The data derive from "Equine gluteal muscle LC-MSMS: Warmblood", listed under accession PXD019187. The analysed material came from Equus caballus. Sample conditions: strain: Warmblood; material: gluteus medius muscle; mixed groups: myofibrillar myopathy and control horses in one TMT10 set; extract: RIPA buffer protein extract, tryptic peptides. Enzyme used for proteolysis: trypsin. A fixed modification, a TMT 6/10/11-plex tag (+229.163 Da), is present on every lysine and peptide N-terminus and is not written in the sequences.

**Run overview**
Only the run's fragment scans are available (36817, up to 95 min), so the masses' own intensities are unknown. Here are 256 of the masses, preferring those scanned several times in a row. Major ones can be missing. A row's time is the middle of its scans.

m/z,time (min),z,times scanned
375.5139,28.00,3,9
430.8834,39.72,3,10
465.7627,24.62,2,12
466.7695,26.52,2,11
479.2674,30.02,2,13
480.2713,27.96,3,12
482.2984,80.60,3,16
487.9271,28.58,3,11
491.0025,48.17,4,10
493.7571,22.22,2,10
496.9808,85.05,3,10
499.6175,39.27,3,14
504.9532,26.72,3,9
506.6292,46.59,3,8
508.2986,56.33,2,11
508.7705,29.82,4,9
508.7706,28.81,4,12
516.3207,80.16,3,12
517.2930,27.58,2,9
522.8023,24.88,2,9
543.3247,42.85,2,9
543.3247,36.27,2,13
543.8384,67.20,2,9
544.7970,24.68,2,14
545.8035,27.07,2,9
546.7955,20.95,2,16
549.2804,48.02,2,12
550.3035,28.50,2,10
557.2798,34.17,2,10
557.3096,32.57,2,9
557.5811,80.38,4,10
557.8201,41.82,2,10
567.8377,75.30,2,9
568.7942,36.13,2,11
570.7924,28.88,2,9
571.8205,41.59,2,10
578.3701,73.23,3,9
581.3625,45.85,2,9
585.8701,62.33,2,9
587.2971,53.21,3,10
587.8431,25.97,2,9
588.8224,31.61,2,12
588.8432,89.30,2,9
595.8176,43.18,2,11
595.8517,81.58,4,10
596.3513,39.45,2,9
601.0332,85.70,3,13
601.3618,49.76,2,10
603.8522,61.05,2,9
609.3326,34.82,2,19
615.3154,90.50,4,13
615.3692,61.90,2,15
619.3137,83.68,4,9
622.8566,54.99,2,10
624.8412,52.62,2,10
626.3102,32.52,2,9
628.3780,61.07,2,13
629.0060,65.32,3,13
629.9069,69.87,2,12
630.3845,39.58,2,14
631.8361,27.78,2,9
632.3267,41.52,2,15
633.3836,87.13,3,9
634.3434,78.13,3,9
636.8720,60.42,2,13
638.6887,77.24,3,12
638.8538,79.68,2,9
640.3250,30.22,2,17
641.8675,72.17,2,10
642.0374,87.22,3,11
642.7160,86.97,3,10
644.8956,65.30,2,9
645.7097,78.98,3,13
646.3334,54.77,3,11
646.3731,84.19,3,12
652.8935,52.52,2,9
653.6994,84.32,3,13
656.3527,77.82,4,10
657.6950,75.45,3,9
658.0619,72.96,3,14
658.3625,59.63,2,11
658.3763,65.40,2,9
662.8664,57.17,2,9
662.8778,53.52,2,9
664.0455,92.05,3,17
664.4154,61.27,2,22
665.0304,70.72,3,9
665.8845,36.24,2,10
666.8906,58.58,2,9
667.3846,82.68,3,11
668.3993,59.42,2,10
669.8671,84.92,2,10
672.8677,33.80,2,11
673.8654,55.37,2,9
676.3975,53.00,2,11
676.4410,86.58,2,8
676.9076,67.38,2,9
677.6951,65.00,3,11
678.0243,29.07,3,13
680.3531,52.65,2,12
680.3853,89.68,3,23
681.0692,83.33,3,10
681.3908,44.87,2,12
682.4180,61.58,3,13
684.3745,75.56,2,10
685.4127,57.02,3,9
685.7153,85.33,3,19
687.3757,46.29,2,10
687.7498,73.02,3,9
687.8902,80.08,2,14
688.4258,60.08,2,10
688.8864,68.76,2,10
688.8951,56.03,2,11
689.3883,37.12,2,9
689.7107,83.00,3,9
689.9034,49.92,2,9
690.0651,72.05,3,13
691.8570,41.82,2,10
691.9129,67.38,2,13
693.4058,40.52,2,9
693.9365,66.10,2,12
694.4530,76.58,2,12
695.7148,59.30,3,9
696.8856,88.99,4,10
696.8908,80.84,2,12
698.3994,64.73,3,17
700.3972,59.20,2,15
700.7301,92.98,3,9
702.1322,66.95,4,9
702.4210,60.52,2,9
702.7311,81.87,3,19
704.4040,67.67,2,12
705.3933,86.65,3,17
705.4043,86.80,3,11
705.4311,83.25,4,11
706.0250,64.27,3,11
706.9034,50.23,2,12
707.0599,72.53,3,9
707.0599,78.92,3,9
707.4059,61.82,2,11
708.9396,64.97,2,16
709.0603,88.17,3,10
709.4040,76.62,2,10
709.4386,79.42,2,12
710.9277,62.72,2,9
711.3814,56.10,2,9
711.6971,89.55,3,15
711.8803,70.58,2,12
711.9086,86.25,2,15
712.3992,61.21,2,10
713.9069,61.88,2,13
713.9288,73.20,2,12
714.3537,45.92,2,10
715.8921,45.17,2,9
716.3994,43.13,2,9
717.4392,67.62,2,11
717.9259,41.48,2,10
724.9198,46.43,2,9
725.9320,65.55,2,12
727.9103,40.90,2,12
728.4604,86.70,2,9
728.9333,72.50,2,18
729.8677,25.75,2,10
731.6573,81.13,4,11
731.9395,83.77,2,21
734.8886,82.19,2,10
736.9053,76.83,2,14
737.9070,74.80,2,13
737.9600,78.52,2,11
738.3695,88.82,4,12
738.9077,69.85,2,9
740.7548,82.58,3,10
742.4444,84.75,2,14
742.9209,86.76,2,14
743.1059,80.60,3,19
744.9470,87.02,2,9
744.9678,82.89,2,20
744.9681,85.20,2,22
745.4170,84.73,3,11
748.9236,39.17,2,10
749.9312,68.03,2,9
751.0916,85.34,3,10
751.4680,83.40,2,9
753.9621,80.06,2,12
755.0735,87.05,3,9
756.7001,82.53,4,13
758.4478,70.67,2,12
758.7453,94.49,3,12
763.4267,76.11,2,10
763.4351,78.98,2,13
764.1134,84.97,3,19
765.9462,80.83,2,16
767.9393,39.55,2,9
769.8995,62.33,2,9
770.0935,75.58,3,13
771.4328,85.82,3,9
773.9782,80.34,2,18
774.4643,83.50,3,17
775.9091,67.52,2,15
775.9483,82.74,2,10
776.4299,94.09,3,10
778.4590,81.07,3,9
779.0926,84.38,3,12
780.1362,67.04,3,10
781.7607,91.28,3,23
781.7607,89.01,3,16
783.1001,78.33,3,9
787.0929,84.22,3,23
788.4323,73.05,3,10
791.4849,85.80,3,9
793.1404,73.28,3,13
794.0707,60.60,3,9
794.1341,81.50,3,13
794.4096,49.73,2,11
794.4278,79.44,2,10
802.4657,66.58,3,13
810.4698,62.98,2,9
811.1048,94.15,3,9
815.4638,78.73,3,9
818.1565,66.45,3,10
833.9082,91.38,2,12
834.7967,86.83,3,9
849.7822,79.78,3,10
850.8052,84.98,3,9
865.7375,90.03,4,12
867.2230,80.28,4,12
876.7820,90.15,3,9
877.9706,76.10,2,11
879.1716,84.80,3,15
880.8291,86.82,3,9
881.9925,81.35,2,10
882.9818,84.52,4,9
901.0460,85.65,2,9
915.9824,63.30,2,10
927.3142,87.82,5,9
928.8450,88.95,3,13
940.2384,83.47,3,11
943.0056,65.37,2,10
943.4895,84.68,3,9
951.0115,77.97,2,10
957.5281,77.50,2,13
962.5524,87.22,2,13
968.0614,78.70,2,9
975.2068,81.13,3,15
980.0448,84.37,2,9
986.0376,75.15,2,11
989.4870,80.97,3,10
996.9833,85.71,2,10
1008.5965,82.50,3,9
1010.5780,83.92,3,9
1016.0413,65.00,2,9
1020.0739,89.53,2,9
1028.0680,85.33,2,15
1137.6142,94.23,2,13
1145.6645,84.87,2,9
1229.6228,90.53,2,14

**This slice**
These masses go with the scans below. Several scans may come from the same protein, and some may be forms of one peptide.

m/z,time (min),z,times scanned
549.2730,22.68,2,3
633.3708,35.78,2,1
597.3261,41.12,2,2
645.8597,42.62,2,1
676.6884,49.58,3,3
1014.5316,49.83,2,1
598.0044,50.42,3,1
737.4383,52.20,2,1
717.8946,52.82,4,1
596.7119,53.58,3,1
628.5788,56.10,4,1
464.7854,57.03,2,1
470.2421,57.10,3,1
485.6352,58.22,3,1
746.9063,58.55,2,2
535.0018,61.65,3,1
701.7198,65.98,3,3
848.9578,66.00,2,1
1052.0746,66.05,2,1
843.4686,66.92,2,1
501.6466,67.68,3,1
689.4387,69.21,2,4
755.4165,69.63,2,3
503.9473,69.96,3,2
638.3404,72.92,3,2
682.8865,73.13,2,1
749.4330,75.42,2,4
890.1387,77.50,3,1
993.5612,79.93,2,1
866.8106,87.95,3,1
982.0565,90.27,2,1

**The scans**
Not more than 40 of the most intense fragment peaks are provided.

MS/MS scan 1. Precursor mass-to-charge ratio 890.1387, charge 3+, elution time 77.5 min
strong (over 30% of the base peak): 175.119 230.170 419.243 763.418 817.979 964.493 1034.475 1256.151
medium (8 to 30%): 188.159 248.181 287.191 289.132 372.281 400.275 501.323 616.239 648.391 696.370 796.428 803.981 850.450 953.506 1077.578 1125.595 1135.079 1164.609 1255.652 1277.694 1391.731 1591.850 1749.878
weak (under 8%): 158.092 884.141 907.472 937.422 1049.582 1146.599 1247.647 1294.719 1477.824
Ions assigned:
m/z 175.119: y1 +R
m/z 419.243: y3 +LM
m/z 937.422: y8
m/z 1034.475: y9 +P
m/z 1391.731: y10 +K
m/z 696.370: y10^2+
m/z 1591.850: y12 +SI
m/z 796.428: y12^2+
m/z 953.506: y16^2+
m/z 1135.079: y19^2+ +TFD
m/z 287.191: b1 +G
m/z 400.275: b2 +I
m/z 501.323: b3 +T
m/z 648.391: b4 +F
m/z 763.418: b5 +D
m/z 850.450: b6 +S
m/z 907.472: b7 +G
m/z 964.493: b8 +G
m/z 1077.578: b9 +I
m/z 1164.609: b10 +S
m/z 1277.694: b11 +I
m/z 817.979: b12^2+ +K
m/z 1125.595: b18^2+
m/z 1247.647: b20^2+ +LM
m/z 158.092: y1-NH3
m/z 289.132: y2-NH3
m/z 1146.599: b10-H2O
m/z 372.281: a2
m/z 1049.582: a9
m/z 884.141: precursor-H2O^3+
m/z 616.239: internal PSANMD
m/z 230.170: tag ion
Proposed sequence: GITFDSGGISIKPSANMDLMR
How sure: very high, 99%
Alternatives: nothing close

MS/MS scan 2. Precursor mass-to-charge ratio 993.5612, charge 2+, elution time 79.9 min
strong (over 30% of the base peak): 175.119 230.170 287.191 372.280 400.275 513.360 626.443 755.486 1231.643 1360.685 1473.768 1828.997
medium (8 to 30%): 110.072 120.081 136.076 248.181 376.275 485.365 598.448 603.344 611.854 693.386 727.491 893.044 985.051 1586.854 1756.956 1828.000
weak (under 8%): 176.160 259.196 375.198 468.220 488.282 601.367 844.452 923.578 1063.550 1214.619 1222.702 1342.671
Ions assigned:
m/z 175.119: y1 +R
m/z 375.198: y3 +AE
m/z 488.282: y4 +L
m/z 601.367: y5 +L
m/z 1063.550: y9
m/z 1231.643: y11 +PA
m/z 1360.685: y12 +E
m/z 1473.768: y13 +I
m/z 1586.854: y14 +L
m/z 287.191: b1 +G
m/z 400.275: b2 +L
m/z 513.360: b3 +L
m/z 626.443: b4 +I
m/z 755.486: b5 +E
m/z 923.578: b7 +PA
m/z 1222.702: b10 +ANN
m/z 1214.619: y11-NH3
m/z 1342.671: y12-H2O
m/z 259.196: a1
m/z 372.280: a2
m/z 485.365: a3
m/z 598.448: a4
m/z 727.491: a5
m/z 985.051: precursor-NH3^2+
m/z 468.220: internal PAANN
m/z 136.076: imm(Y)
m/z 230.170: tag ion
Proposed sequence: GLLIEPAANNYLLAER
How sure: very high, 99%
Alternatives: nothing close

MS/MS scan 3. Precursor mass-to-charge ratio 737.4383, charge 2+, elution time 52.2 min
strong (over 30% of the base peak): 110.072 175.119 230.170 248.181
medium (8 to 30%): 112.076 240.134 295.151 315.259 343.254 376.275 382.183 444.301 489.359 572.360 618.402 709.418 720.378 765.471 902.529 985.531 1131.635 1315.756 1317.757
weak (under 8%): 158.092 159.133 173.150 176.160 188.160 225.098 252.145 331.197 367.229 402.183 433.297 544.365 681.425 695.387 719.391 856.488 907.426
Ions assigned:
m/z 376.275: y1 +K
m/z 489.359: y2 +L
m/z 618.402: y3 +E
m/z 765.471: y4 +F
m/z 902.529: y5 +H
m/z 1131.635: y7 +TQ
m/z 343.254: b1 +I
m/z 444.301: b2 +T
m/z 572.360: b3 +Q
m/z 709.418: b4 +H
m/z 856.488: b5 +F
m/z 985.531: b6 +E
m/z 315.259: a1
m/z 544.365: a3
m/z 681.425: a4
m/z 110.072: imm(H)
m/z 230.170: tag ion
Proposed sequence: ITQHFELK
How sure: very high, 99%
Alternatives: nothing close

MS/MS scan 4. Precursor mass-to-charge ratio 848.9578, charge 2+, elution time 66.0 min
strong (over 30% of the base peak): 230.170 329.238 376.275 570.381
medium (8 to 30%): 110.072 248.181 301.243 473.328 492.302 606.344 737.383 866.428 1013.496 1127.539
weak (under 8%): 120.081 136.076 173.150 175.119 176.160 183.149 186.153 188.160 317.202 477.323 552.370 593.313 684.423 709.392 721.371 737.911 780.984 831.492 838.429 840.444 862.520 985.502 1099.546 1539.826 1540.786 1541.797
Ions assigned:
m/z 376.275: y1 +K
m/z 473.328: y2 +P
m/z 570.381: y3 +P
m/z 684.423: y4 +N
m/z 831.492: y5 +F
m/z 329.238: b1 +V
m/z 492.302: b2 +Y
m/z 606.344: b3 +N
m/z 737.383: b4 +M
m/z 866.428: b5 +E
m/z 1013.496: b6 +F
m/z 1127.539: b7 +N
m/z 552.370: y3-H2O
m/z 301.243: a1
m/z 709.392: a4
m/z 838.429: a5
m/z 985.502: a6
m/z 1099.546: a7
m/z 840.444: precursor-NH3^2+
m/z 120.081: imm(F)
m/z 136.076: imm(Y)
m/z 230.170: tag ion
Proposed sequence: VYNMEFNPPK
How sure: very high, 99%
Alternatives: nothing close

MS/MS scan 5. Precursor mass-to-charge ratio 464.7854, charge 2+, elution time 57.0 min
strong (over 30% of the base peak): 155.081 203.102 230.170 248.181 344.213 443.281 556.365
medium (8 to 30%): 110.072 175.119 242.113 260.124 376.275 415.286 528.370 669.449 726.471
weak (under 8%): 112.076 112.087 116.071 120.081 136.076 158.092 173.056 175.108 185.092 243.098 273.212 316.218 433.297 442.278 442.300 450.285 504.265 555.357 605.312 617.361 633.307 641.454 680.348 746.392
Ions assigned:
m/z 203.102: y2 +PS
m/z 260.124: y3 +G
m/z 344.213: b1 +N
m/z 443.281: b2 +V
m/z 556.365: b3 +I
m/z 669.449: b4 +I
m/z 726.471: b5 +G
m/z 185.092: y2-H2O
m/z 242.113: y3-H2O
m/z 316.218: a1
m/z 415.286: a2
m/z 528.370: a3
m/z 641.454: a4
m/z 155.081: internal GP
m/z 230.170: tag ion
Proposed sequence: NVIIGPS
How sure: very high, 99%
Alternatives: nothing close

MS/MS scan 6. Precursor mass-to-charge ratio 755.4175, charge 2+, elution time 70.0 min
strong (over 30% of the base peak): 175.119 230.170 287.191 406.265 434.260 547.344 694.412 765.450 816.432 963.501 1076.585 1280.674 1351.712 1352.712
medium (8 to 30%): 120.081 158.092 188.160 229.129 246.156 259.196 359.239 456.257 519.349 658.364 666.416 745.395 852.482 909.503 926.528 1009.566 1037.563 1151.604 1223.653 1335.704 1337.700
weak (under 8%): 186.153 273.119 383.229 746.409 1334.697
Ions assigned:
m/z 175.119: y1 +R
m/z 246.156: y2 +A
m/z 359.239: y3 +L
m/z 658.364: y6 +GQN
m/z 745.395: y7 +S
m/z 816.432: y8 +A
m/z 963.501: y9 +F
m/z 1076.585: y10 +L
m/z 1223.653: y11 +F
m/z 287.191: b1 +G
m/z 434.260: b2 +F
m/z 547.344: b3 +L
m/z 694.412: b4 +F
m/z 765.450: b5 +A
m/z 852.482: b6 +S
m/z 909.503: b7 +G
m/z 1037.563: b8 +Q
m/z 1151.604: b9 +N
m/z 158.092: y1-NH3
m/z 229.129: y2-NH3
m/z 456.257: y4-NH3
m/z 259.196: a1
m/z 406.265: a2
m/z 519.349: a3
m/z 666.416: a4
m/z 1009.566: a8
m/z 273.119: internal SGQ
m/z 120.081: imm(F)
m/z 230.170: tag ion
m/z 746.409: y7 13C
Proposed sequence: GFLFASGQNLAR
How sure: very high, 99%
Alternatives: nothing close

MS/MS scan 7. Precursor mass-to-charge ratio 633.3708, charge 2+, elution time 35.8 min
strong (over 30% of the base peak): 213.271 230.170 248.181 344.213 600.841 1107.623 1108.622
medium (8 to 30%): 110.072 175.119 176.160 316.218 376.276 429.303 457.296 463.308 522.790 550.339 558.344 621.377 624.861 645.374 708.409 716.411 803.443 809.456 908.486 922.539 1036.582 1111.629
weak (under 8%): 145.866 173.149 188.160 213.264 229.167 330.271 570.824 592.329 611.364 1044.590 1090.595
Ions assigned:
m/z 376.276: y1 +K
m/z 463.308: y2 +S
m/z 550.339: y3 +S
m/z 621.377: y4 +A
m/z 708.409: y5 +S
m/z 809.456: y6 +T
m/z 922.539: y7 +L
m/z 344.213: b1 +N
m/z 457.296: b2 +L
m/z 558.344: b3 +T
m/z 645.374: b4 +S
m/z 716.411: b5 +A
m/z 803.443: b6 +S
m/z 316.218: a1
m/z 429.303: a2
m/z 624.861: precursor-NH3^2+
m/z 230.170: tag ion
Proposed sequence: NLTSASSK
How sure: very high, 99%
Alternatives: nothing close

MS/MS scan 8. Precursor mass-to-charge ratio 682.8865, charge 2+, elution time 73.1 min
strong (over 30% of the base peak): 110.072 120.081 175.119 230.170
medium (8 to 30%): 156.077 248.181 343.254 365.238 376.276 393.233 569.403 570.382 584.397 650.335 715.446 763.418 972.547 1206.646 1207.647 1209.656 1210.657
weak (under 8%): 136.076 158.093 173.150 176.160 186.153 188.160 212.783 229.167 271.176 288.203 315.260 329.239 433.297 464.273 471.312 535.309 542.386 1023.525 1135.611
Ions assigned:
m/z 175.119: y1 +R
m/z 288.203: y2 +I
m/z 715.446: y6
m/z 972.547: y9 +AAD
m/z 393.233: b1 +Y
m/z 464.273: b2 +A
m/z 535.309: b3 +A
m/z 650.335: b4 +D
m/z 763.418: b5 +L
m/z 158.093: y1-NH3
m/z 271.176: y2-NH3
m/z 365.238: a1
m/z 136.076: imm(Y)
m/z 230.170: tag ion
Proposed sequence: YAADLLSNIR
How sure: very high, 99%
Alternatives: nothing close

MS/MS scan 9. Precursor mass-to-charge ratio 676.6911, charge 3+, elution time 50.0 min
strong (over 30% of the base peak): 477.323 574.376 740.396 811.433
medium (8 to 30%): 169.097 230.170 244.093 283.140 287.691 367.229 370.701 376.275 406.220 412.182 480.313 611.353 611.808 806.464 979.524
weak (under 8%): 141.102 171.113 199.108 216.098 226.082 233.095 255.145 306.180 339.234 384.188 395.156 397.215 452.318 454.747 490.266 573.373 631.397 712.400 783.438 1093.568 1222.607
Ions assigned:
m/z 376.275: y1 +K
m/z 477.323: y2 +T
m/z 574.376: y3 +P
m/z 287.691: y3^2+
m/z 806.464: y5 +MT
m/z 367.229: b1 +H
m/z 480.313: b2 +L
m/z 611.353: b3 +M
m/z 306.180: b3^2+
m/z 740.396: b4 +E
m/z 370.701: b4^2+
m/z 811.433: b5 +A
m/z 406.220: b5^2+
m/z 454.747: b6^2+ +P
m/z 979.524: b7 +A
m/z 490.266: b7^2+
m/z 1093.568: b8 +N
m/z 1222.607: b9 +E
m/z 611.808: b9^2+
m/z 397.215: b5-H2O^2+
m/z 339.234: a1
m/z 452.318: a2
m/z 712.400: a4
m/z 783.438: a5
m/z 141.102: internal AP-CO
m/z 169.097: internal AP
m/z 171.113: internal TP-CO
m/z 199.108: internal TP
m/z 216.098: internal NE-CO
m/z 226.082: internal NE-H2O
m/z 233.095: internal MT
m/z 244.093: internal NE
m/z 283.140: internal PAN
m/z 412.182: internal PANE
m/z 230.170: tag ion
Proposed sequence: HLMEAPANEMTPTK
How sure: very high, 99%
Alternatives: nothing close

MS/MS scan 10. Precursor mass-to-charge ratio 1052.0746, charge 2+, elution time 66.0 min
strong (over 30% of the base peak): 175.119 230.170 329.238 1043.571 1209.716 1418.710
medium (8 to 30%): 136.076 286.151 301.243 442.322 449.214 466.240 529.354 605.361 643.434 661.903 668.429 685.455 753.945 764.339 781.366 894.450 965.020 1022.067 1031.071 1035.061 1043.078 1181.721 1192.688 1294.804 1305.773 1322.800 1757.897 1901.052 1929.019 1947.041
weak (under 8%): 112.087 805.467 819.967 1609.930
Ions assigned:
m/z 175.119: y1 +R
m/z 466.240: y3 +YQ
m/z 781.366: y6 +PSM
m/z 894.450: y7 +L
m/z 1418.710: y12
m/z 329.238: b1 +V
m/z 442.322: b2 +L
m/z 529.354: b3 +S
m/z 685.455: b4 +R
m/z 1209.716: b9
m/z 605.361: b9^2+
m/z 1322.800: b10 +L
m/z 661.903: b10^2+
m/z 753.945: b12^2+ +PS
m/z 965.020: b15^2+ +MYQ
m/z 286.151: y2-NH3
m/z 449.214: y3-NH3
m/z 764.339: y6-NH3
m/z 1757.897: y15-NH3
m/z 668.429: b4-NH3
m/z 1192.688: b9-NH3
m/z 1305.773: b10-NH3
m/z 301.243: a1
m/z 1181.721: a9
m/z 1294.804: a10
m/z 1043.078: precursor-H2O^2+
m/z 1043.571: precursor-NH3^2+
m/z 112.087: imm(R-NH3)
m/z 136.076: imm(Y)
m/z 230.170: tag ion
Proposed sequence: VLSRPNALELPSMYQR
How sure: very high, 99%
Alternatives: nothing close

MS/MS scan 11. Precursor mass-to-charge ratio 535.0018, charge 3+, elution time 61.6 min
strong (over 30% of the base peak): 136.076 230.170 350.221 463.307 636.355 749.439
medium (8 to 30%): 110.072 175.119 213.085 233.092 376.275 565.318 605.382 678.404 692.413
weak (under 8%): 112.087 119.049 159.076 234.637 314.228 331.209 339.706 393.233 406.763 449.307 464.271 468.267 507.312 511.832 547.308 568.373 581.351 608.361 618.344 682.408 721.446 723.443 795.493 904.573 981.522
Ions assigned:
m/z 175.119: y1 +R
m/z 331.209: y3 +VG
m/z 468.267: y4 +H
m/z 234.637: y4^2+
m/z 581.351: y5 +L
m/z 678.404: y6 +P
m/z 339.706: y6^2+
m/z 904.573: y8 +LL
m/z 350.221: b4^2+
m/z 406.763: b5^2+ +L
m/z 463.307: b6^2+ +L
m/z 511.832: b7^2+ +P
m/z 568.373: b8^2+ +L
m/z 682.408: b4-NH3
m/z 795.493: b5-NH3
m/z 110.072: imm(H)
m/z 112.087: imm(R-NH3)
m/z 230.170: tag ion
Proposed sequence: VRVDLLPLHVGR
How sure: very high, 99%
Alternatives: nothing close
Probable second peptide in the scan: YATALYSAASK, charge 3, m/z 535.30; its peaks: y1 376.275, b2 464.271, b3 565.318, y4 605.382, b4 636.355, y5 692.413, b5 749.439

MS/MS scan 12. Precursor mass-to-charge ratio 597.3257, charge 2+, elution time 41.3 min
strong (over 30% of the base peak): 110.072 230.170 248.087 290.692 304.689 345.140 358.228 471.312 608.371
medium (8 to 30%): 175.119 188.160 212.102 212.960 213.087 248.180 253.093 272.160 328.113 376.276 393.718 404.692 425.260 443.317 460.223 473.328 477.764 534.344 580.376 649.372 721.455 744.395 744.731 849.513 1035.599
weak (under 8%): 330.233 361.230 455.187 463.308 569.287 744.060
Ions assigned:
m/z 248.087: y2 +DN
m/z 345.140: y3 +P
m/z 358.228: b1 +Q
m/z 471.312: b2 +I
m/z 608.371: b3 +H
m/z 721.455: b4 +I
m/z 361.230: b4^2+
m/z 849.513: b5 +Q
m/z 425.260: b5^2+
m/z 328.113: y3-NH3
m/z 455.187: y4-H2O
m/z 330.233: a1
m/z 443.317: a2
m/z 580.376: a3
m/z 213.087: internal PD
m/z 110.072: imm(H)
m/z 230.170: tag ion
Proposed sequence: QIHIQPDN
How sure: very high, 99%
Alternatives: nothing close

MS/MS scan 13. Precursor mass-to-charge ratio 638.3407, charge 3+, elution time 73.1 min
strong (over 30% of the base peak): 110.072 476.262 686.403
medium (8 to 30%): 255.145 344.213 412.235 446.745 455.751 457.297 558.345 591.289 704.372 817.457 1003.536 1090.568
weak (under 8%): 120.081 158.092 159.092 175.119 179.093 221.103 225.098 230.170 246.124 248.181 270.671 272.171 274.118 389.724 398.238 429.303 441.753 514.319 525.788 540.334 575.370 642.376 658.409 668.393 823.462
Ions assigned:
m/z 175.119: y1 +R
m/z 272.171: y2 +P
m/z 476.262: y4 +GF
m/z 591.289: y5 +D
m/z 704.372: y6 +L
m/z 817.457: y7 +L
m/z 1003.536: y8 +W
m/z 1090.568: y9 +S
m/z 344.213: b1 +N
m/z 457.297: b2 +L
m/z 558.345: b3 +T
m/z 686.403: b4 +Q
m/z 823.462: b5 +H
m/z 412.235: b5^2+
m/z 455.751: b6^2+ +S
m/z 158.092: y1-NH3
m/z 255.145: y2-NH3
m/z 540.334: b3-H2O
m/z 668.393: b4-H2O
m/z 446.745: b6-H2O^2+
m/z 429.303: a2
m/z 658.409: a4
m/z 225.098: internal HS
m/z 246.124: internal SW-CO
m/z 274.118: internal SW
m/z 110.072: imm(H)
m/z 120.081: imm(F)
m/z 159.092: imm(W)
m/z 230.170: tag ion
Proposed sequence: NLTQHSWLLDGFPR
How sure: very high, 99%
Alternatives: nothing close

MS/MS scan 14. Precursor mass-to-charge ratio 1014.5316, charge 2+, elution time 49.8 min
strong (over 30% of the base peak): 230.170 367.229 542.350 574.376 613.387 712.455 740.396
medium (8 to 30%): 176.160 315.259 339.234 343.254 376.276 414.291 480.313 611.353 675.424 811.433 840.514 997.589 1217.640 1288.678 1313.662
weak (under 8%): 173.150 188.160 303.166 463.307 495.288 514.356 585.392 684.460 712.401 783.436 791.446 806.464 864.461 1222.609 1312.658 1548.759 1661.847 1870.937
The same neutral mass as scan 9, at another charge and at about the same time. Recurring here: that scan's b2, b3, b4, b5, b9, y1, y3 and y5.
Ions assigned:
m/z 376.276: y1 +K
m/z 574.376: y3 +PT
m/z 675.424: y4 +T
m/z 806.464: y5 +M
m/z 1217.640: y9
m/z 1288.678: y10 +A
m/z 1548.759: y12 +ME
m/z 1661.847: y13 +L
m/z 367.229: b1 +H
m/z 480.313: b2 +L
m/z 611.353: b3 +M
m/z 740.396: b4 +E
m/z 811.433: b5 +A
m/z 1222.609: b9
m/z 339.234: a1
m/z 712.401: a4
m/z 783.436: a5
m/z 230.170: tag ion
Proposed sequence: HLMEAPANEMTPTK
How sure: very high, 99%
Alternatives: nothing close

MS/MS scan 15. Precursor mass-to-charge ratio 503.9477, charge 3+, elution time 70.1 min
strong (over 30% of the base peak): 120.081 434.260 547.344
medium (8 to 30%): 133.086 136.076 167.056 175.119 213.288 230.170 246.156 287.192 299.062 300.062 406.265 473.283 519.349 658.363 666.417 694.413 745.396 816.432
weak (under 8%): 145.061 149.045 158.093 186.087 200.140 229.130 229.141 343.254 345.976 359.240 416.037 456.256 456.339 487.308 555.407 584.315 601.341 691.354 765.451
The same neutral mass as scan 6, in a different charge state and at about the same time. The peaks in common include that scan's b4, b5, y1, y2, y3, y6, y7 and y8.
Ions assigned:
m/z 175.119: y1 +R
m/z 246.156: y2 +A
m/z 359.240: y3 +L
m/z 473.283: y4 +N
m/z 601.341: y5 +Q
m/z 658.363: y6 +G
m/z 745.396: y7 +S
m/z 816.432: y8 +A
m/z 287.192: b1 +G
m/z 434.260: b2 +F
m/z 547.344: b3 +L
m/z 694.413: b4 +F
m/z 765.451: b5 +A
m/z 158.093: y1-NH3
m/z 229.130: y2-NH3
m/z 456.256: y4-NH3
m/z 584.315: y5-NH3
m/z 406.265: a2
m/z 519.349: a3
m/z 666.417: a4
m/z 145.061: internal SG
m/z 186.087: internal GQ
m/z 120.081: imm(F)
m/z 230.170: tag ion
Proposed sequence: GFLFASGQNLAR
How sure: very high, 99%
Alternatives: nothing close

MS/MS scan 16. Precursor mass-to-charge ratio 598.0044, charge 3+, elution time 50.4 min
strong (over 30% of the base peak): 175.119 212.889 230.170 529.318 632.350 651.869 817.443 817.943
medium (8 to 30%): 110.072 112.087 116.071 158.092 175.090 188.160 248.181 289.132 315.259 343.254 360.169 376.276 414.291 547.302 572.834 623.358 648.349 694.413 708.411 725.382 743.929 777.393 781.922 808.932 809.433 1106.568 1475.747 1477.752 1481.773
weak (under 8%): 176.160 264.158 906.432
Ions assigned:
m/z 175.119: y1 +R
m/z 547.302: y5
m/z 648.349: y6 +T
m/z 777.393: y7 +E
m/z 906.432: y8 +E
m/z 632.350: y9^2+ +K
m/z 725.382: y11^2+ +AD
m/z 343.254: b1 +L
m/z 414.291: b2 +A
m/z 529.318: b3 +D
m/z 572.834: b6^2+ +KEE
m/z 623.358: b7^2+ +T
m/z 651.869: b8^2+ +G
m/z 708.411: b9^2+ +I
m/z 743.929: b10^2+ +A
m/z 158.092: y1-NH3
m/z 289.132: y2-NH3
m/z 360.169: y3-NH3
m/z 315.259: a1
m/z 112.087: imm(R-NH3)
m/z 230.170: tag ion
Proposed sequence: LADKEETGIAMR
How sure: very high, 99%
Alternatives: nothing close

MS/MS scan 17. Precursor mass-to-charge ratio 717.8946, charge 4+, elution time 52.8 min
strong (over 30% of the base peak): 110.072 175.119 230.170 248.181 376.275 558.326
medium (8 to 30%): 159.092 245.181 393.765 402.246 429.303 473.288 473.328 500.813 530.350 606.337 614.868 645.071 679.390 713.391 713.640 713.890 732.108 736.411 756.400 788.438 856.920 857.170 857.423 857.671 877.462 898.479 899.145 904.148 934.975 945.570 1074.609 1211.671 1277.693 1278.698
Ions assigned:
m/z 175.119: y1 +R
m/z 402.246: y3 +NI
m/z 945.570: y6 +GKE
m/z 473.288: y6^2+
m/z 1074.609: y7 +E
m/z 1211.671: y8 +H
m/z 606.337: y8^2+
m/z 756.400: y10^2+ +NW
m/z 877.462: y12^2+ +LE
m/z 934.975: y13^2+ +D
m/z 393.765: b4^2+
m/z 500.813: b6^2+ +VD
m/z 558.326: b7^2+ +D
m/z 614.868: b8^2+ +L
m/z 679.390: b9^2+ +E
m/z 736.411: b10^2+ +N
m/z 713.391: precursor-H2O^4+
m/z 713.640: precursor-NH3^4+
m/z 110.072: imm(H)
m/z 159.092: imm(W)
m/z 230.170: tag ion
m/z 713.890: precursor-NH3^4+ 13C
Proposed sequence: KAAGVDDLENWHEGKENIR
How sure: very high, 99%
Alternatives: nothing close

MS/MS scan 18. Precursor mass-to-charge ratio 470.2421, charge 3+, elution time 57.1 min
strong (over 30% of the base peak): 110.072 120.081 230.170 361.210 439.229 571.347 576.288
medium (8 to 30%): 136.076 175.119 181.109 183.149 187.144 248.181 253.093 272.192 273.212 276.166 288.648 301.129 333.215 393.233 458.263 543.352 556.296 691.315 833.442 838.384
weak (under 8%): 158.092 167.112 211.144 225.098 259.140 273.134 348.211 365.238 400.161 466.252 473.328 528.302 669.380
Ions assigned:
m/z 175.119: y1 +R
m/z 276.166: y2 +T
m/z 439.229: y3 +Y
m/z 576.288: y4 +H
m/z 288.648: y4^2+
m/z 691.315: y5 +D
m/z 838.384: y6 +F
m/z 361.210: b1 +M
m/z 458.263: b2 +P
m/z 571.347: b3 +L
m/z 833.442: b5 +FD
m/z 158.092: y1-NH3
m/z 259.140: y2-NH3
m/z 333.215: a1
m/z 543.352: a3
m/z 183.149: internal PL-CO
m/z 211.144: internal PL
m/z 225.098: internal DH-CO
m/z 253.093: internal DH
m/z 273.134: internal HY-CO
m/z 301.129: internal HY
m/z 400.161: internal FDH
m/z 110.072: imm(H)
m/z 120.081: imm(F)
m/z 136.076: imm(Y)
m/z 230.170: tag ion
Proposed sequence: MPLFDHYTR
How sure: very high, 99%
Alternatives: nothing close

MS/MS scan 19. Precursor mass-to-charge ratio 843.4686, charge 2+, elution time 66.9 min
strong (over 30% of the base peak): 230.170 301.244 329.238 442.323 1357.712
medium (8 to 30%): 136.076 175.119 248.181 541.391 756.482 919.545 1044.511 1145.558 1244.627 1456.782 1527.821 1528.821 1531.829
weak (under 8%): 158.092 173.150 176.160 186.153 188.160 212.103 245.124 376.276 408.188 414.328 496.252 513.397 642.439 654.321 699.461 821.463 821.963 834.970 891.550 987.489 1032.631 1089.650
Ions assigned:
m/z 175.119: y1 +R
m/z 496.252: y4 +AYS
m/z 654.321: y6 +GT
m/z 987.489: y9 +GYI
m/z 1044.511: y10 +G
m/z 1145.558: y11 +T
m/z 1244.627: y12 +V
m/z 1357.712: y13 +L
m/z 329.238: b1 +V
m/z 442.323: b2 +L
m/z 541.391: b3 +V
m/z 642.439: b4 +T
m/z 699.461: b5 +G
m/z 756.482: b6 +G
m/z 919.545: b7 +Y
m/z 1032.631: b8 +I
m/z 1089.650: b9 +G
m/z 158.092: y1-NH3
m/z 245.124: y2-NH3
m/z 408.188: y3-NH3
m/z 301.244: a1
m/z 414.328: a2
m/z 513.397: a3
m/z 891.550: a7
m/z 136.076: imm(Y)
m/z 230.170: tag ion
Proposed sequence: VLVTGGYIGTAYSR
How sure: very high, 99%
Alternatives: nothing close

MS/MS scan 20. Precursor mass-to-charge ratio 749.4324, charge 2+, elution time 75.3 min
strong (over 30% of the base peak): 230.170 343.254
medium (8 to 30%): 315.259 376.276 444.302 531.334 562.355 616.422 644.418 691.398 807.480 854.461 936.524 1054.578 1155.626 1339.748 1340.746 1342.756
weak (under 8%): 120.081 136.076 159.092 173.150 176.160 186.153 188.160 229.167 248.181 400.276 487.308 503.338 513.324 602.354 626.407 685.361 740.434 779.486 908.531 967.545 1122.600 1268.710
Ions assigned:
m/z 376.276: y1 +K
m/z 562.355: y2 +W
m/z 691.398: y3 +E
m/z 854.461: y4 +Y
m/z 967.545: y5 +I
m/z 1054.578: y6 +S
m/z 1155.626: y7 +T
m/z 343.254: b1 +I
m/z 444.302: b2 +T
m/z 531.334: b3 +S
m/z 644.418: b4 +I
m/z 807.480: b5 +Y
m/z 936.524: b6 +E
m/z 1122.600: b7 +W
m/z 513.324: b3-H2O
m/z 626.407: b4-H2O
m/z 315.259: a1
m/z 503.338: a3
m/z 616.422: a4
m/z 779.486: a5
m/z 908.531: a6
m/z 740.434: precursor-H2O^2+
m/z 136.076: imm(Y)
m/z 159.092: imm(W)
m/z 230.170: tag ion
Proposed sequence: ITSIYEWK
How sure: very high, 99%
Alternatives: nothing close

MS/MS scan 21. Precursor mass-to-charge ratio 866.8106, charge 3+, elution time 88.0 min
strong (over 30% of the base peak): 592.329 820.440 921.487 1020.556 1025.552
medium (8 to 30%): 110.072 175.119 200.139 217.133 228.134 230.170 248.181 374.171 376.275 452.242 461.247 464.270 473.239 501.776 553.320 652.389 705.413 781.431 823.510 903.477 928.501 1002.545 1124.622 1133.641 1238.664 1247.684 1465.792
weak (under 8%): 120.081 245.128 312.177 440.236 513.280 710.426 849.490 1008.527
Ions assigned:
m/z 175.119: y1 +R
m/z 312.177: y2 +H
m/z 440.236: y3 +Q
m/z 553.320: y4 +I
m/z 652.389: y5 +V
m/z 781.431: y6 +E
m/z 928.501: y7 +F
m/z 1025.552: y8 +P
m/z 513.280: y8^2+
m/z 1124.622: y9 +V
m/z 1238.664: y10 +N
m/z 1465.792: y12 +NL
m/z 464.270: b2 +AY
m/z 592.329: b3 +Q
m/z 705.413: b4 +I
m/z 820.440: b5 +D
m/z 921.487: b6 +T
m/z 1020.556: b7 +V
m/z 1133.641: b8 +I
m/z 1247.684: b9 +N
m/z 1008.527: y8-NH3
m/z 903.477: b6-H2O
m/z 1002.545: b7-H2O
m/z 200.139: internal IN-CO
m/z 217.133: internal PF-CO
m/z 228.134: internal IN
m/z 245.128: internal PF
m/z 374.171: internal PFE
m/z 473.239: internal VPFE
m/z 110.072: imm(H)
m/z 120.081: imm(F)
m/z 230.170: tag ion
Proposed sequence: AYQIDTVINLNVPFEVIQHR
How sure: very high, 99%
Alternatives: nothing close

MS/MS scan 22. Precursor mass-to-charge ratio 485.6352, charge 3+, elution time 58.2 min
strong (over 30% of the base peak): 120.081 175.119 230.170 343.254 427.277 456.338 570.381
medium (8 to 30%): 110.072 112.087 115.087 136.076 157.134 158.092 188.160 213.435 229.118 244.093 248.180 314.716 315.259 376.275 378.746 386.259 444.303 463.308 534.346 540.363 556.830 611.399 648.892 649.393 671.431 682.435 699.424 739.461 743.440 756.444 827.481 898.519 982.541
Ions assigned:
m/z 175.119: y1 +R
m/z 444.303: y3 +LR
m/z 314.716: y5^2+ +AI
m/z 378.746: y7^2+ +GA
m/z 556.830: y10^2+ +INE
m/z 343.254: b1 +I
m/z 456.338: b2 +I
m/z 570.381: b3 +N
m/z 699.424: b4 +E
m/z 756.444: b5 +G
m/z 827.481: b6 +A
m/z 898.519: b7 +A
m/z 158.092: y1-NH3
m/z 427.277: y3-NH3
m/z 540.363: y4-NH3
m/z 611.399: y5-NH3
m/z 682.435: y6-NH3
m/z 739.461: y7-NH3
m/z 982.541: y9-NH3
m/z 315.259: a1
m/z 671.431: a4
m/z 244.093: internal NE
m/z 112.087: imm(R-NH3)
m/z 230.170: tag ion
Proposed sequence: IINEGAAILRR
How sure: very high, 99%
Alternatives: nothing close

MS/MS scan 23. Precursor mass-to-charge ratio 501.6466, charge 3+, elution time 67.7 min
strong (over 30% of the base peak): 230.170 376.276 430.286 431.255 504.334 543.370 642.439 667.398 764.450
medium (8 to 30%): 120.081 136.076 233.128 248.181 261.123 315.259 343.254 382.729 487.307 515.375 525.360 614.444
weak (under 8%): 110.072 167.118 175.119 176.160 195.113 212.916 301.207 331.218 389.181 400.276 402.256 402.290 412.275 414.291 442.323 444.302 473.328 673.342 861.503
Ions assigned:
m/z 376.276: y1 +K
m/z 504.334: y2 +Q
m/z 667.398: y3 +Y
m/z 764.450: y4 +P
m/z 382.729: y4^2+
m/z 861.503: y5 +P
m/z 431.255: y5^2+
m/z 343.254: b1 +I
m/z 430.286: b2 +S
m/z 543.370: b3 +L
m/z 642.439: b4 +V
m/z 487.307: y2-NH3
m/z 412.275: b2-H2O
m/z 525.360: b3-H2O
m/z 315.259: a1
m/z 402.290: a2
m/z 515.375: a3
m/z 614.444: a4
m/z 167.118: internal PP-CO
m/z 195.113: internal PP
m/z 233.128: internal PY-CO
m/z 261.123: internal PY
m/z 389.181: internal PYQ
m/z 136.076: imm(Y)
m/z 230.170: tag ion
Proposed sequence: ISLVPPYQK
How sure: high, 90%
Alternatives: AWRAFVLRVR - very low, 5%
Another sequence also explains some of the peaks.

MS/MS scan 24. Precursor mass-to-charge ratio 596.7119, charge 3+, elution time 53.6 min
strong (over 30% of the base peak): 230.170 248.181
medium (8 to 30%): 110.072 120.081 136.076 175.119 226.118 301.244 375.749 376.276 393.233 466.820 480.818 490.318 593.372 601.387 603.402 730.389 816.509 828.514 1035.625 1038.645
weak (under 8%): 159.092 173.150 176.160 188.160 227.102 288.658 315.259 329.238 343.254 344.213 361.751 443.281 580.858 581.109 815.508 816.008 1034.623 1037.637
Ions assigned:
m/z 376.276: y1 +K
m/z 490.318: y2 +N
m/z 603.402: y3 +I
m/z 828.514: y5 +PQ
m/z 1038.645: y7 +PL
m/z 393.233: b1 +Y
m/z 375.749: b2^2+ +K
m/z 480.818: b4^2+ +PL
m/z 593.372: b6^2+ +PQ
m/z 136.076: imm(Y)
m/z 230.170: tag ion
Proposed sequence: YKPLPQINK
How sure: very high, 99%
Alternatives: nothing close

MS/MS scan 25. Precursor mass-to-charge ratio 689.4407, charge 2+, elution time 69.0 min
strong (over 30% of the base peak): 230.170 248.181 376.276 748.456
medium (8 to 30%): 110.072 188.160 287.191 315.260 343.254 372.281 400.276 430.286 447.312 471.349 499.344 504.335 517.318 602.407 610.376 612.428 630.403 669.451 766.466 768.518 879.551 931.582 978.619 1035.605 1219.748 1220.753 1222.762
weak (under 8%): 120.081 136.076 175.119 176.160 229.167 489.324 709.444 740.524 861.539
Ions assigned:
m/z 376.276: y1 +K
m/z 447.312: y2 +A
m/z 610.376: y3 +Y
m/z 709.444: y4 +V
m/z 766.466: y5 +G
m/z 879.551: y6 +L
m/z 978.619: y7 +V
m/z 287.191: b1 +G
m/z 400.276: b2 +L
m/z 499.344: b3 +V
m/z 612.428: b4 +L
m/z 669.451: b5 +G
m/z 768.518: b6 +V
m/z 931.582: b7 +Y
m/z 430.286: y2-NH3
m/z 372.281: a2
m/z 471.349: a3
m/z 740.524: a6
m/z 136.076: imm(Y)
m/z 230.170: tag ion
Proposed sequence: GLVLGVYAK
How sure: very high, 99%
Alternatives: nothing close
Probable second peptide in the scan: LSSLPFQK, charge 2, m/z 689.42; its peaks: y2 504.335, b3 517.318, b4 630.403, y4 748.456, y5 861.539, y7 1035.605

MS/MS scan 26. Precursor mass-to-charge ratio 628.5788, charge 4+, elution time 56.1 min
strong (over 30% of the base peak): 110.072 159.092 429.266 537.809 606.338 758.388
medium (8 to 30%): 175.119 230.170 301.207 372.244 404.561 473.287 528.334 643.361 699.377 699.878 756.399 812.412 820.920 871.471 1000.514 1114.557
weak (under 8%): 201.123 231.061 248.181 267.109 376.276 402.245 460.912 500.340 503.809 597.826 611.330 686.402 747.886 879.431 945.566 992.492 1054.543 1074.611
Compared with scan 17, this peptide measures about 357.26 Da lighter. Shared peaks include scan 17's y1, y3, y6, y6^2+, y7, y8^2+ and y10^2+.
Ions assigned:
m/z 175.119: y1 +R
m/z 402.245: y3 +NI
m/z 945.566: y6 +GKE
m/z 473.287: y6^2+
m/z 1074.611: y7 +E
m/z 537.809: y7^2+
m/z 606.338: y8^2+ +H
m/z 404.561: y8^3+
m/z 699.377: y9^2+ +W
m/z 756.399: y10^2+ +N
m/z 820.920: y11^2+ +E
m/z 992.492: y14^2+ +DDL
m/z 301.207: b1 +A
m/z 372.244: b2 +A
m/z 429.266: b3 +G
m/z 528.334: b4 +V
m/z 643.361: b5 +D
m/z 758.388: b6 +D
m/z 871.471: b7 +L
m/z 1000.514: b8 +E
m/z 1114.557: b9 +N
m/z 597.826: y8-NH3^2+
m/z 747.886: y10-NH3^2+
m/z 500.340: a4
m/z 231.061: internal DD
m/z 267.109: internal HE
m/z 110.072: imm(H)
m/z 159.092: imm(W)
m/z 230.170: tag ion
m/z 699.878: y9^2+ 13C
Proposed sequence: AAGVDDLENWHEGKENIR
How sure: very high, 99%
Alternatives: nothing close

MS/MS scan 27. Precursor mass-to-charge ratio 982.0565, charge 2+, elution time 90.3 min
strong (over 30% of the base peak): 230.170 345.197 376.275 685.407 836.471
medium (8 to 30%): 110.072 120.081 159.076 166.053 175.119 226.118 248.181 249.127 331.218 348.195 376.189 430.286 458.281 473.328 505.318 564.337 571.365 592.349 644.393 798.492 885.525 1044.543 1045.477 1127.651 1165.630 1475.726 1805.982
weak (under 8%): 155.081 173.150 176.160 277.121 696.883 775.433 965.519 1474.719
Ions assigned:
m/z 376.275: y1 +K
m/z 505.318: y2 +E
m/z 592.349: y3 +S
m/z 836.471: y5 +PF
m/z 965.519: y6 +E
m/z 1165.630: y8 +SL
m/z 696.883: y10^2+ +NL
m/z 345.197: b1 +D
m/z 458.281: b2 +L
m/z 571.365: b3 +L
m/z 685.407: b4 +N
m/z 798.492: b5 +L
m/z 885.525: b6 +S
m/z 1127.651: b8 +LE
m/z 430.286: a2
m/z 120.081: imm(F)
m/z 230.170: tag ion
Proposed sequence: DLLNLSLEPFSEK
How sure: very high, 99%
Alternatives: nothing close

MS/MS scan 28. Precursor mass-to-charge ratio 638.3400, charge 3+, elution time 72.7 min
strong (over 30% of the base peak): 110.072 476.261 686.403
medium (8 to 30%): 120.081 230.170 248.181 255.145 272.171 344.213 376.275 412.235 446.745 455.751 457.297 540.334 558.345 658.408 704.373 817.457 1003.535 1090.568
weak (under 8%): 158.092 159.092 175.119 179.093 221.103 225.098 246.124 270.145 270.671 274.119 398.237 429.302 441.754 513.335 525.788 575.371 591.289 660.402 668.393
The same precursor as scan 13 and at about the same time. Recurring here: that scan's y1, y2, y4, y5, y6, y7, y8 and y9.
Ions assigned:
m/z 175.119: y1 +R
m/z 272.171: y2 +P
m/z 476.261: y4 +GF
m/z 591.289: y5 +D
m/z 704.373: y6 +L
m/z 817.457: y7 +L
m/z 1003.535: y8 +W
m/z 1090.568: y9 +S
m/z 344.213: b1 +N
m/z 457.297: b2 +L
m/z 558.345: b3 +T
m/z 686.403: b4 +Q
m/z 412.235: b5^2+ +H
m/z 455.751: b6^2+ +S
m/z 158.092: y1-NH3
m/z 255.145: y2-NH3
m/z 540.334: b3-H2O
m/z 668.393: b4-H2O
m/z 446.745: b6-H2O^2+
m/z 429.302: a2
m/z 658.408: a4
m/z 225.098: internal HS
m/z 246.124: internal SW-CO
m/z 274.119: internal SW
m/z 110.072: imm(H)
m/z 120.081: imm(F)
m/z 159.092: imm(W)
m/z 230.170: tag ion
Proposed sequence: NLTQHSWLLDGFPR
How sure: very high, 99%
Alternatives: nothing close

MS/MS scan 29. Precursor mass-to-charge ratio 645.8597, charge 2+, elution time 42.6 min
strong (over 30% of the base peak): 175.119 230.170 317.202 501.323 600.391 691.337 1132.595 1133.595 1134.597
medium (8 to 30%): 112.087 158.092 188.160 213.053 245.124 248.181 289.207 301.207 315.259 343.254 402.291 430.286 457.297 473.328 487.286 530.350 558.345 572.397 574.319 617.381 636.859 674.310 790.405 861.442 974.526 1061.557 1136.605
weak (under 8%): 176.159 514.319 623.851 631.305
Ions assigned:
m/z 175.119: y1 +R
m/z 691.337: y7
m/z 790.405: y8 +V
m/z 861.442: y9 +A
m/z 974.526: y10 +I
m/z 317.202: b1 +S
m/z 430.286: b2 +I
m/z 501.323: b3 +A
m/z 600.391: b4 +V
m/z 158.092: y1-NH3
m/z 245.124: y2-NH3
m/z 674.310: y7-NH3
m/z 289.207: a1
m/z 402.291: a2
m/z 473.328: a3
m/z 572.397: a4
m/z 636.859: precursor-H2O^2+
m/z 112.087: imm(R-NH3)
m/z 230.170: tag ion
Proposed sequence: SIAVPGTSSSR
How sure: very high, 99%
Alternatives: nothing close

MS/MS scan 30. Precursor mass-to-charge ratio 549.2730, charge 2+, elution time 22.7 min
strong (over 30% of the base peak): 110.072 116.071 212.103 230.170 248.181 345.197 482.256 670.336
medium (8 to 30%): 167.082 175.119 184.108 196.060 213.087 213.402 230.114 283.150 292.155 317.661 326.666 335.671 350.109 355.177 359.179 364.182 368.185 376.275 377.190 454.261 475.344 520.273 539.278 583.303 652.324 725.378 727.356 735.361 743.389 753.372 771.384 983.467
Ions assigned:
m/z 116.071: y1 +P
m/z 230.114: y2 +N
m/z 345.197: b1 +D
m/z 482.256: b2 +H
m/z 583.303: b3 +T
m/z 670.336: b4 +S
m/z 335.671: b4^2+
m/z 771.384: b5 +T
m/z 212.103: y2-H2O
m/z 213.087: y2-NH3
m/z 652.324: b4-H2O
m/z 326.666: b4-H2O^2+
m/z 454.261: a2
m/z 743.389: a5
m/z 110.072: imm(H)
m/z 230.170: tag ion
Proposed sequence: DHTSTPNP
How sure: very high, 99%
Alternatives: nothing close

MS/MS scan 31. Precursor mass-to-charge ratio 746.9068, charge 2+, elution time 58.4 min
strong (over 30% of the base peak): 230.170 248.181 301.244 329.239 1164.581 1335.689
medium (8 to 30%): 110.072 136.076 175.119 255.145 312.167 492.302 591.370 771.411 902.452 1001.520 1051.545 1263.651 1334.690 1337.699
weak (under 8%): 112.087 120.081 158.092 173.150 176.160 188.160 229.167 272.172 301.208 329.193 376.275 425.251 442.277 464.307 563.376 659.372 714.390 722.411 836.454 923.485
Ions assigned:
m/z 175.119: y1 +R
m/z 272.172: y2 +P
m/z 329.193: y3 +G
m/z 442.277: y4 +L
m/z 714.390: y7 +GSQ
m/z 771.411: y8 +G
m/z 902.452: y9 +M
m/z 1001.520: y10 +V
m/z 1164.581: y11 +Y
m/z 329.239: b1 +V
m/z 492.302: b2 +Y
m/z 591.370: b3 +V
m/z 722.411: b4 +M
m/z 836.454: b6 +GG
m/z 923.485: b7 +S
m/z 1051.545: b8 +Q
m/z 158.092: y1-NH3
m/z 255.145: y2-NH3
m/z 312.167: y3-NH3
m/z 425.251: y4-NH3
m/z 301.244: a1
m/z 464.307: a2
m/z 563.376: a3
m/z 112.087: imm(R-NH3)
m/z 136.076: imm(Y)
m/z 230.170: tag ion
Proposed sequence: VYVMGGSQLGPR
How sure: very high, 99%
Alternatives: nothing close

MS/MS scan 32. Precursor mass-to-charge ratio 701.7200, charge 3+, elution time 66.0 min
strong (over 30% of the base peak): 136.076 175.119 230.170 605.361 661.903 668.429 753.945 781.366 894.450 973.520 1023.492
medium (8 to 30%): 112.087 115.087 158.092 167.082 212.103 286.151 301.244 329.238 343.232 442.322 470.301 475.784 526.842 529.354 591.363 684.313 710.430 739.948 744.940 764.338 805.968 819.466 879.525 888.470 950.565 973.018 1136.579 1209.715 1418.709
Same neutral mass as scan 10, in a different charge state and at about the same time. The peaks in common include that scan's b9, b9^2+, b10^2+, b12^2+, y1, y6, y7 and y12.
Ions assigned:
m/z 175.119: y1 +R
m/z 684.313: y5
m/z 781.366: y6 +P
m/z 894.450: y7 +L
m/z 1023.492: y8 +E
m/z 1136.579: y9 +L
m/z 1418.709: y12 +PNA
m/z 329.238: b1 +V
m/z 442.322: b2 +L
m/z 529.354: b3 +S
m/z 343.232: b4^2+ +R
m/z 1209.715: b9
m/z 605.361: b9^2+
m/z 661.903: b10^2+ +L
m/z 710.430: b11^2+ +P
m/z 753.945: b12^2+ +S
m/z 819.466: b13^2+ +M
m/z 158.092: y1-NH3
m/z 286.151: y2-NH3
m/z 764.338: y6-NH3
m/z 668.429: b4-NH3
m/z 879.525: b6-NH3
m/z 950.565: b7-NH3
m/z 475.784: b7-NH3^2+
m/z 744.940: b12-H2O^2+
m/z 301.244: a1
m/z 212.103: internal PN
m/z 112.087: imm(R-NH3)
m/z 136.076: imm(Y)
m/z 230.170: tag ion
Proposed sequence: VLSRPNALELPSMYQR
How sure: very high, 99%
Alternatives: nothing close

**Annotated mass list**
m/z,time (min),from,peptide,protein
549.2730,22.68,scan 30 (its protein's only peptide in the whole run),DHTSTPNP,ANK1 (rests on one peptide)
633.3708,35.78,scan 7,NLTSASSK,LAP3
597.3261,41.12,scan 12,QIHIQPDN,CAPZB
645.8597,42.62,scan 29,SIAVPGTSSSR,DDI2
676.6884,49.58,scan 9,HLMEAPANEMTPTK,LAP3
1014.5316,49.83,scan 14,HLMEAPANEMTPTK,LAP3
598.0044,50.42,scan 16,LADKEETGIAMR,TGM2
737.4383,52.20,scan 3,ITQHFELK,AK3
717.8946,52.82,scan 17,KAAGVDDLENWHEGKENIR,LAP3
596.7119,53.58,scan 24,YKPLPQINK,SACM1L
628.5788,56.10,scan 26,AAGVDDLENWHEGKENIR,LAP3
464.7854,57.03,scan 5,NVIIGPS,TGM2
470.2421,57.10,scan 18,MPLFDHYTR,LAP3
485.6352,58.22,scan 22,IINEGAAILRR,a variant or close relative of PPP3CA
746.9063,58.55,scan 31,VYVMGGSQLGPR,KLHL31
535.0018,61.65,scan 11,VRVDLLPLHVGR,TGM2
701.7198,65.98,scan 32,VLSRPNALELPSMYQR,PHB2
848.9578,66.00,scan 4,VYNMEFNPPK,AK3
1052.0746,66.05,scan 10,VLSRPNALELPSMYQR,PHB2
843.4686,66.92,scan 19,VLVTGGYIGTAYSR,KLHL31
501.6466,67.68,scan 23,ISLVPPYQK,PPP1R3A
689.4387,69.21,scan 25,GLVLGVYAK,LAP3
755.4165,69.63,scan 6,GFLFASGQNLAR,LAP3
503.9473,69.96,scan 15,GFLFASGQNLAR,LAP3
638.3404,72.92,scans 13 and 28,NLTQHSWLLDGFPR,AK3
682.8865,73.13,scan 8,YAADLLSNIR,KLHL31
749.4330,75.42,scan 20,ITSIYEWK,Protein CutA (A0A9L0RZQ3)
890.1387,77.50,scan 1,GITFDSGGISIKPSANMDLMR,LAP3
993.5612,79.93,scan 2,GLLIEPAANNYLLAER,TGM2
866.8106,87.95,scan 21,AYQIDTVINLNVPFEVIQHR,AK3
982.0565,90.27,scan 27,DLLNLSLEPFSEK,TGM2

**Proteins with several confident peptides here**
- Scans 1, 6, 7, 9, 14, 15, 17, 18, 25 and 26: 8 peptides of Cytosol aminopeptidase (LAP3, A0A3Q2HRL1). These scans cover residues 61-69, 130-148, 215-240, 248-255, 309-329 and 458-466 of its 545 residues.
- Scans 2, 5, 11, 16 and 27: 5 peptides of Protein-glutamine gamma-glutamyltransferase 2 (TGM2, A0A9L0SSX2). These scans cover residues 384-395, 447-459, 484-499, 569-580 and 600-606 of its 606 residues.
- Scans 3, 4, 13, 21 and 28: 4 peptides of GTP:AMP phosphotransferase AK3, mitochondrial (AK3, A0A5F5PGT1). These scans cover residues 27-34, 81-94, 105-124 and 137-146 of its 257 residues.
- Scans 8, 19 and 31: 3 peptides of Kelch-like protein 31 (KLHL31, F6ZS05). These scans cover residues 286-295, 504-517 and 551-562 of its 689 residues.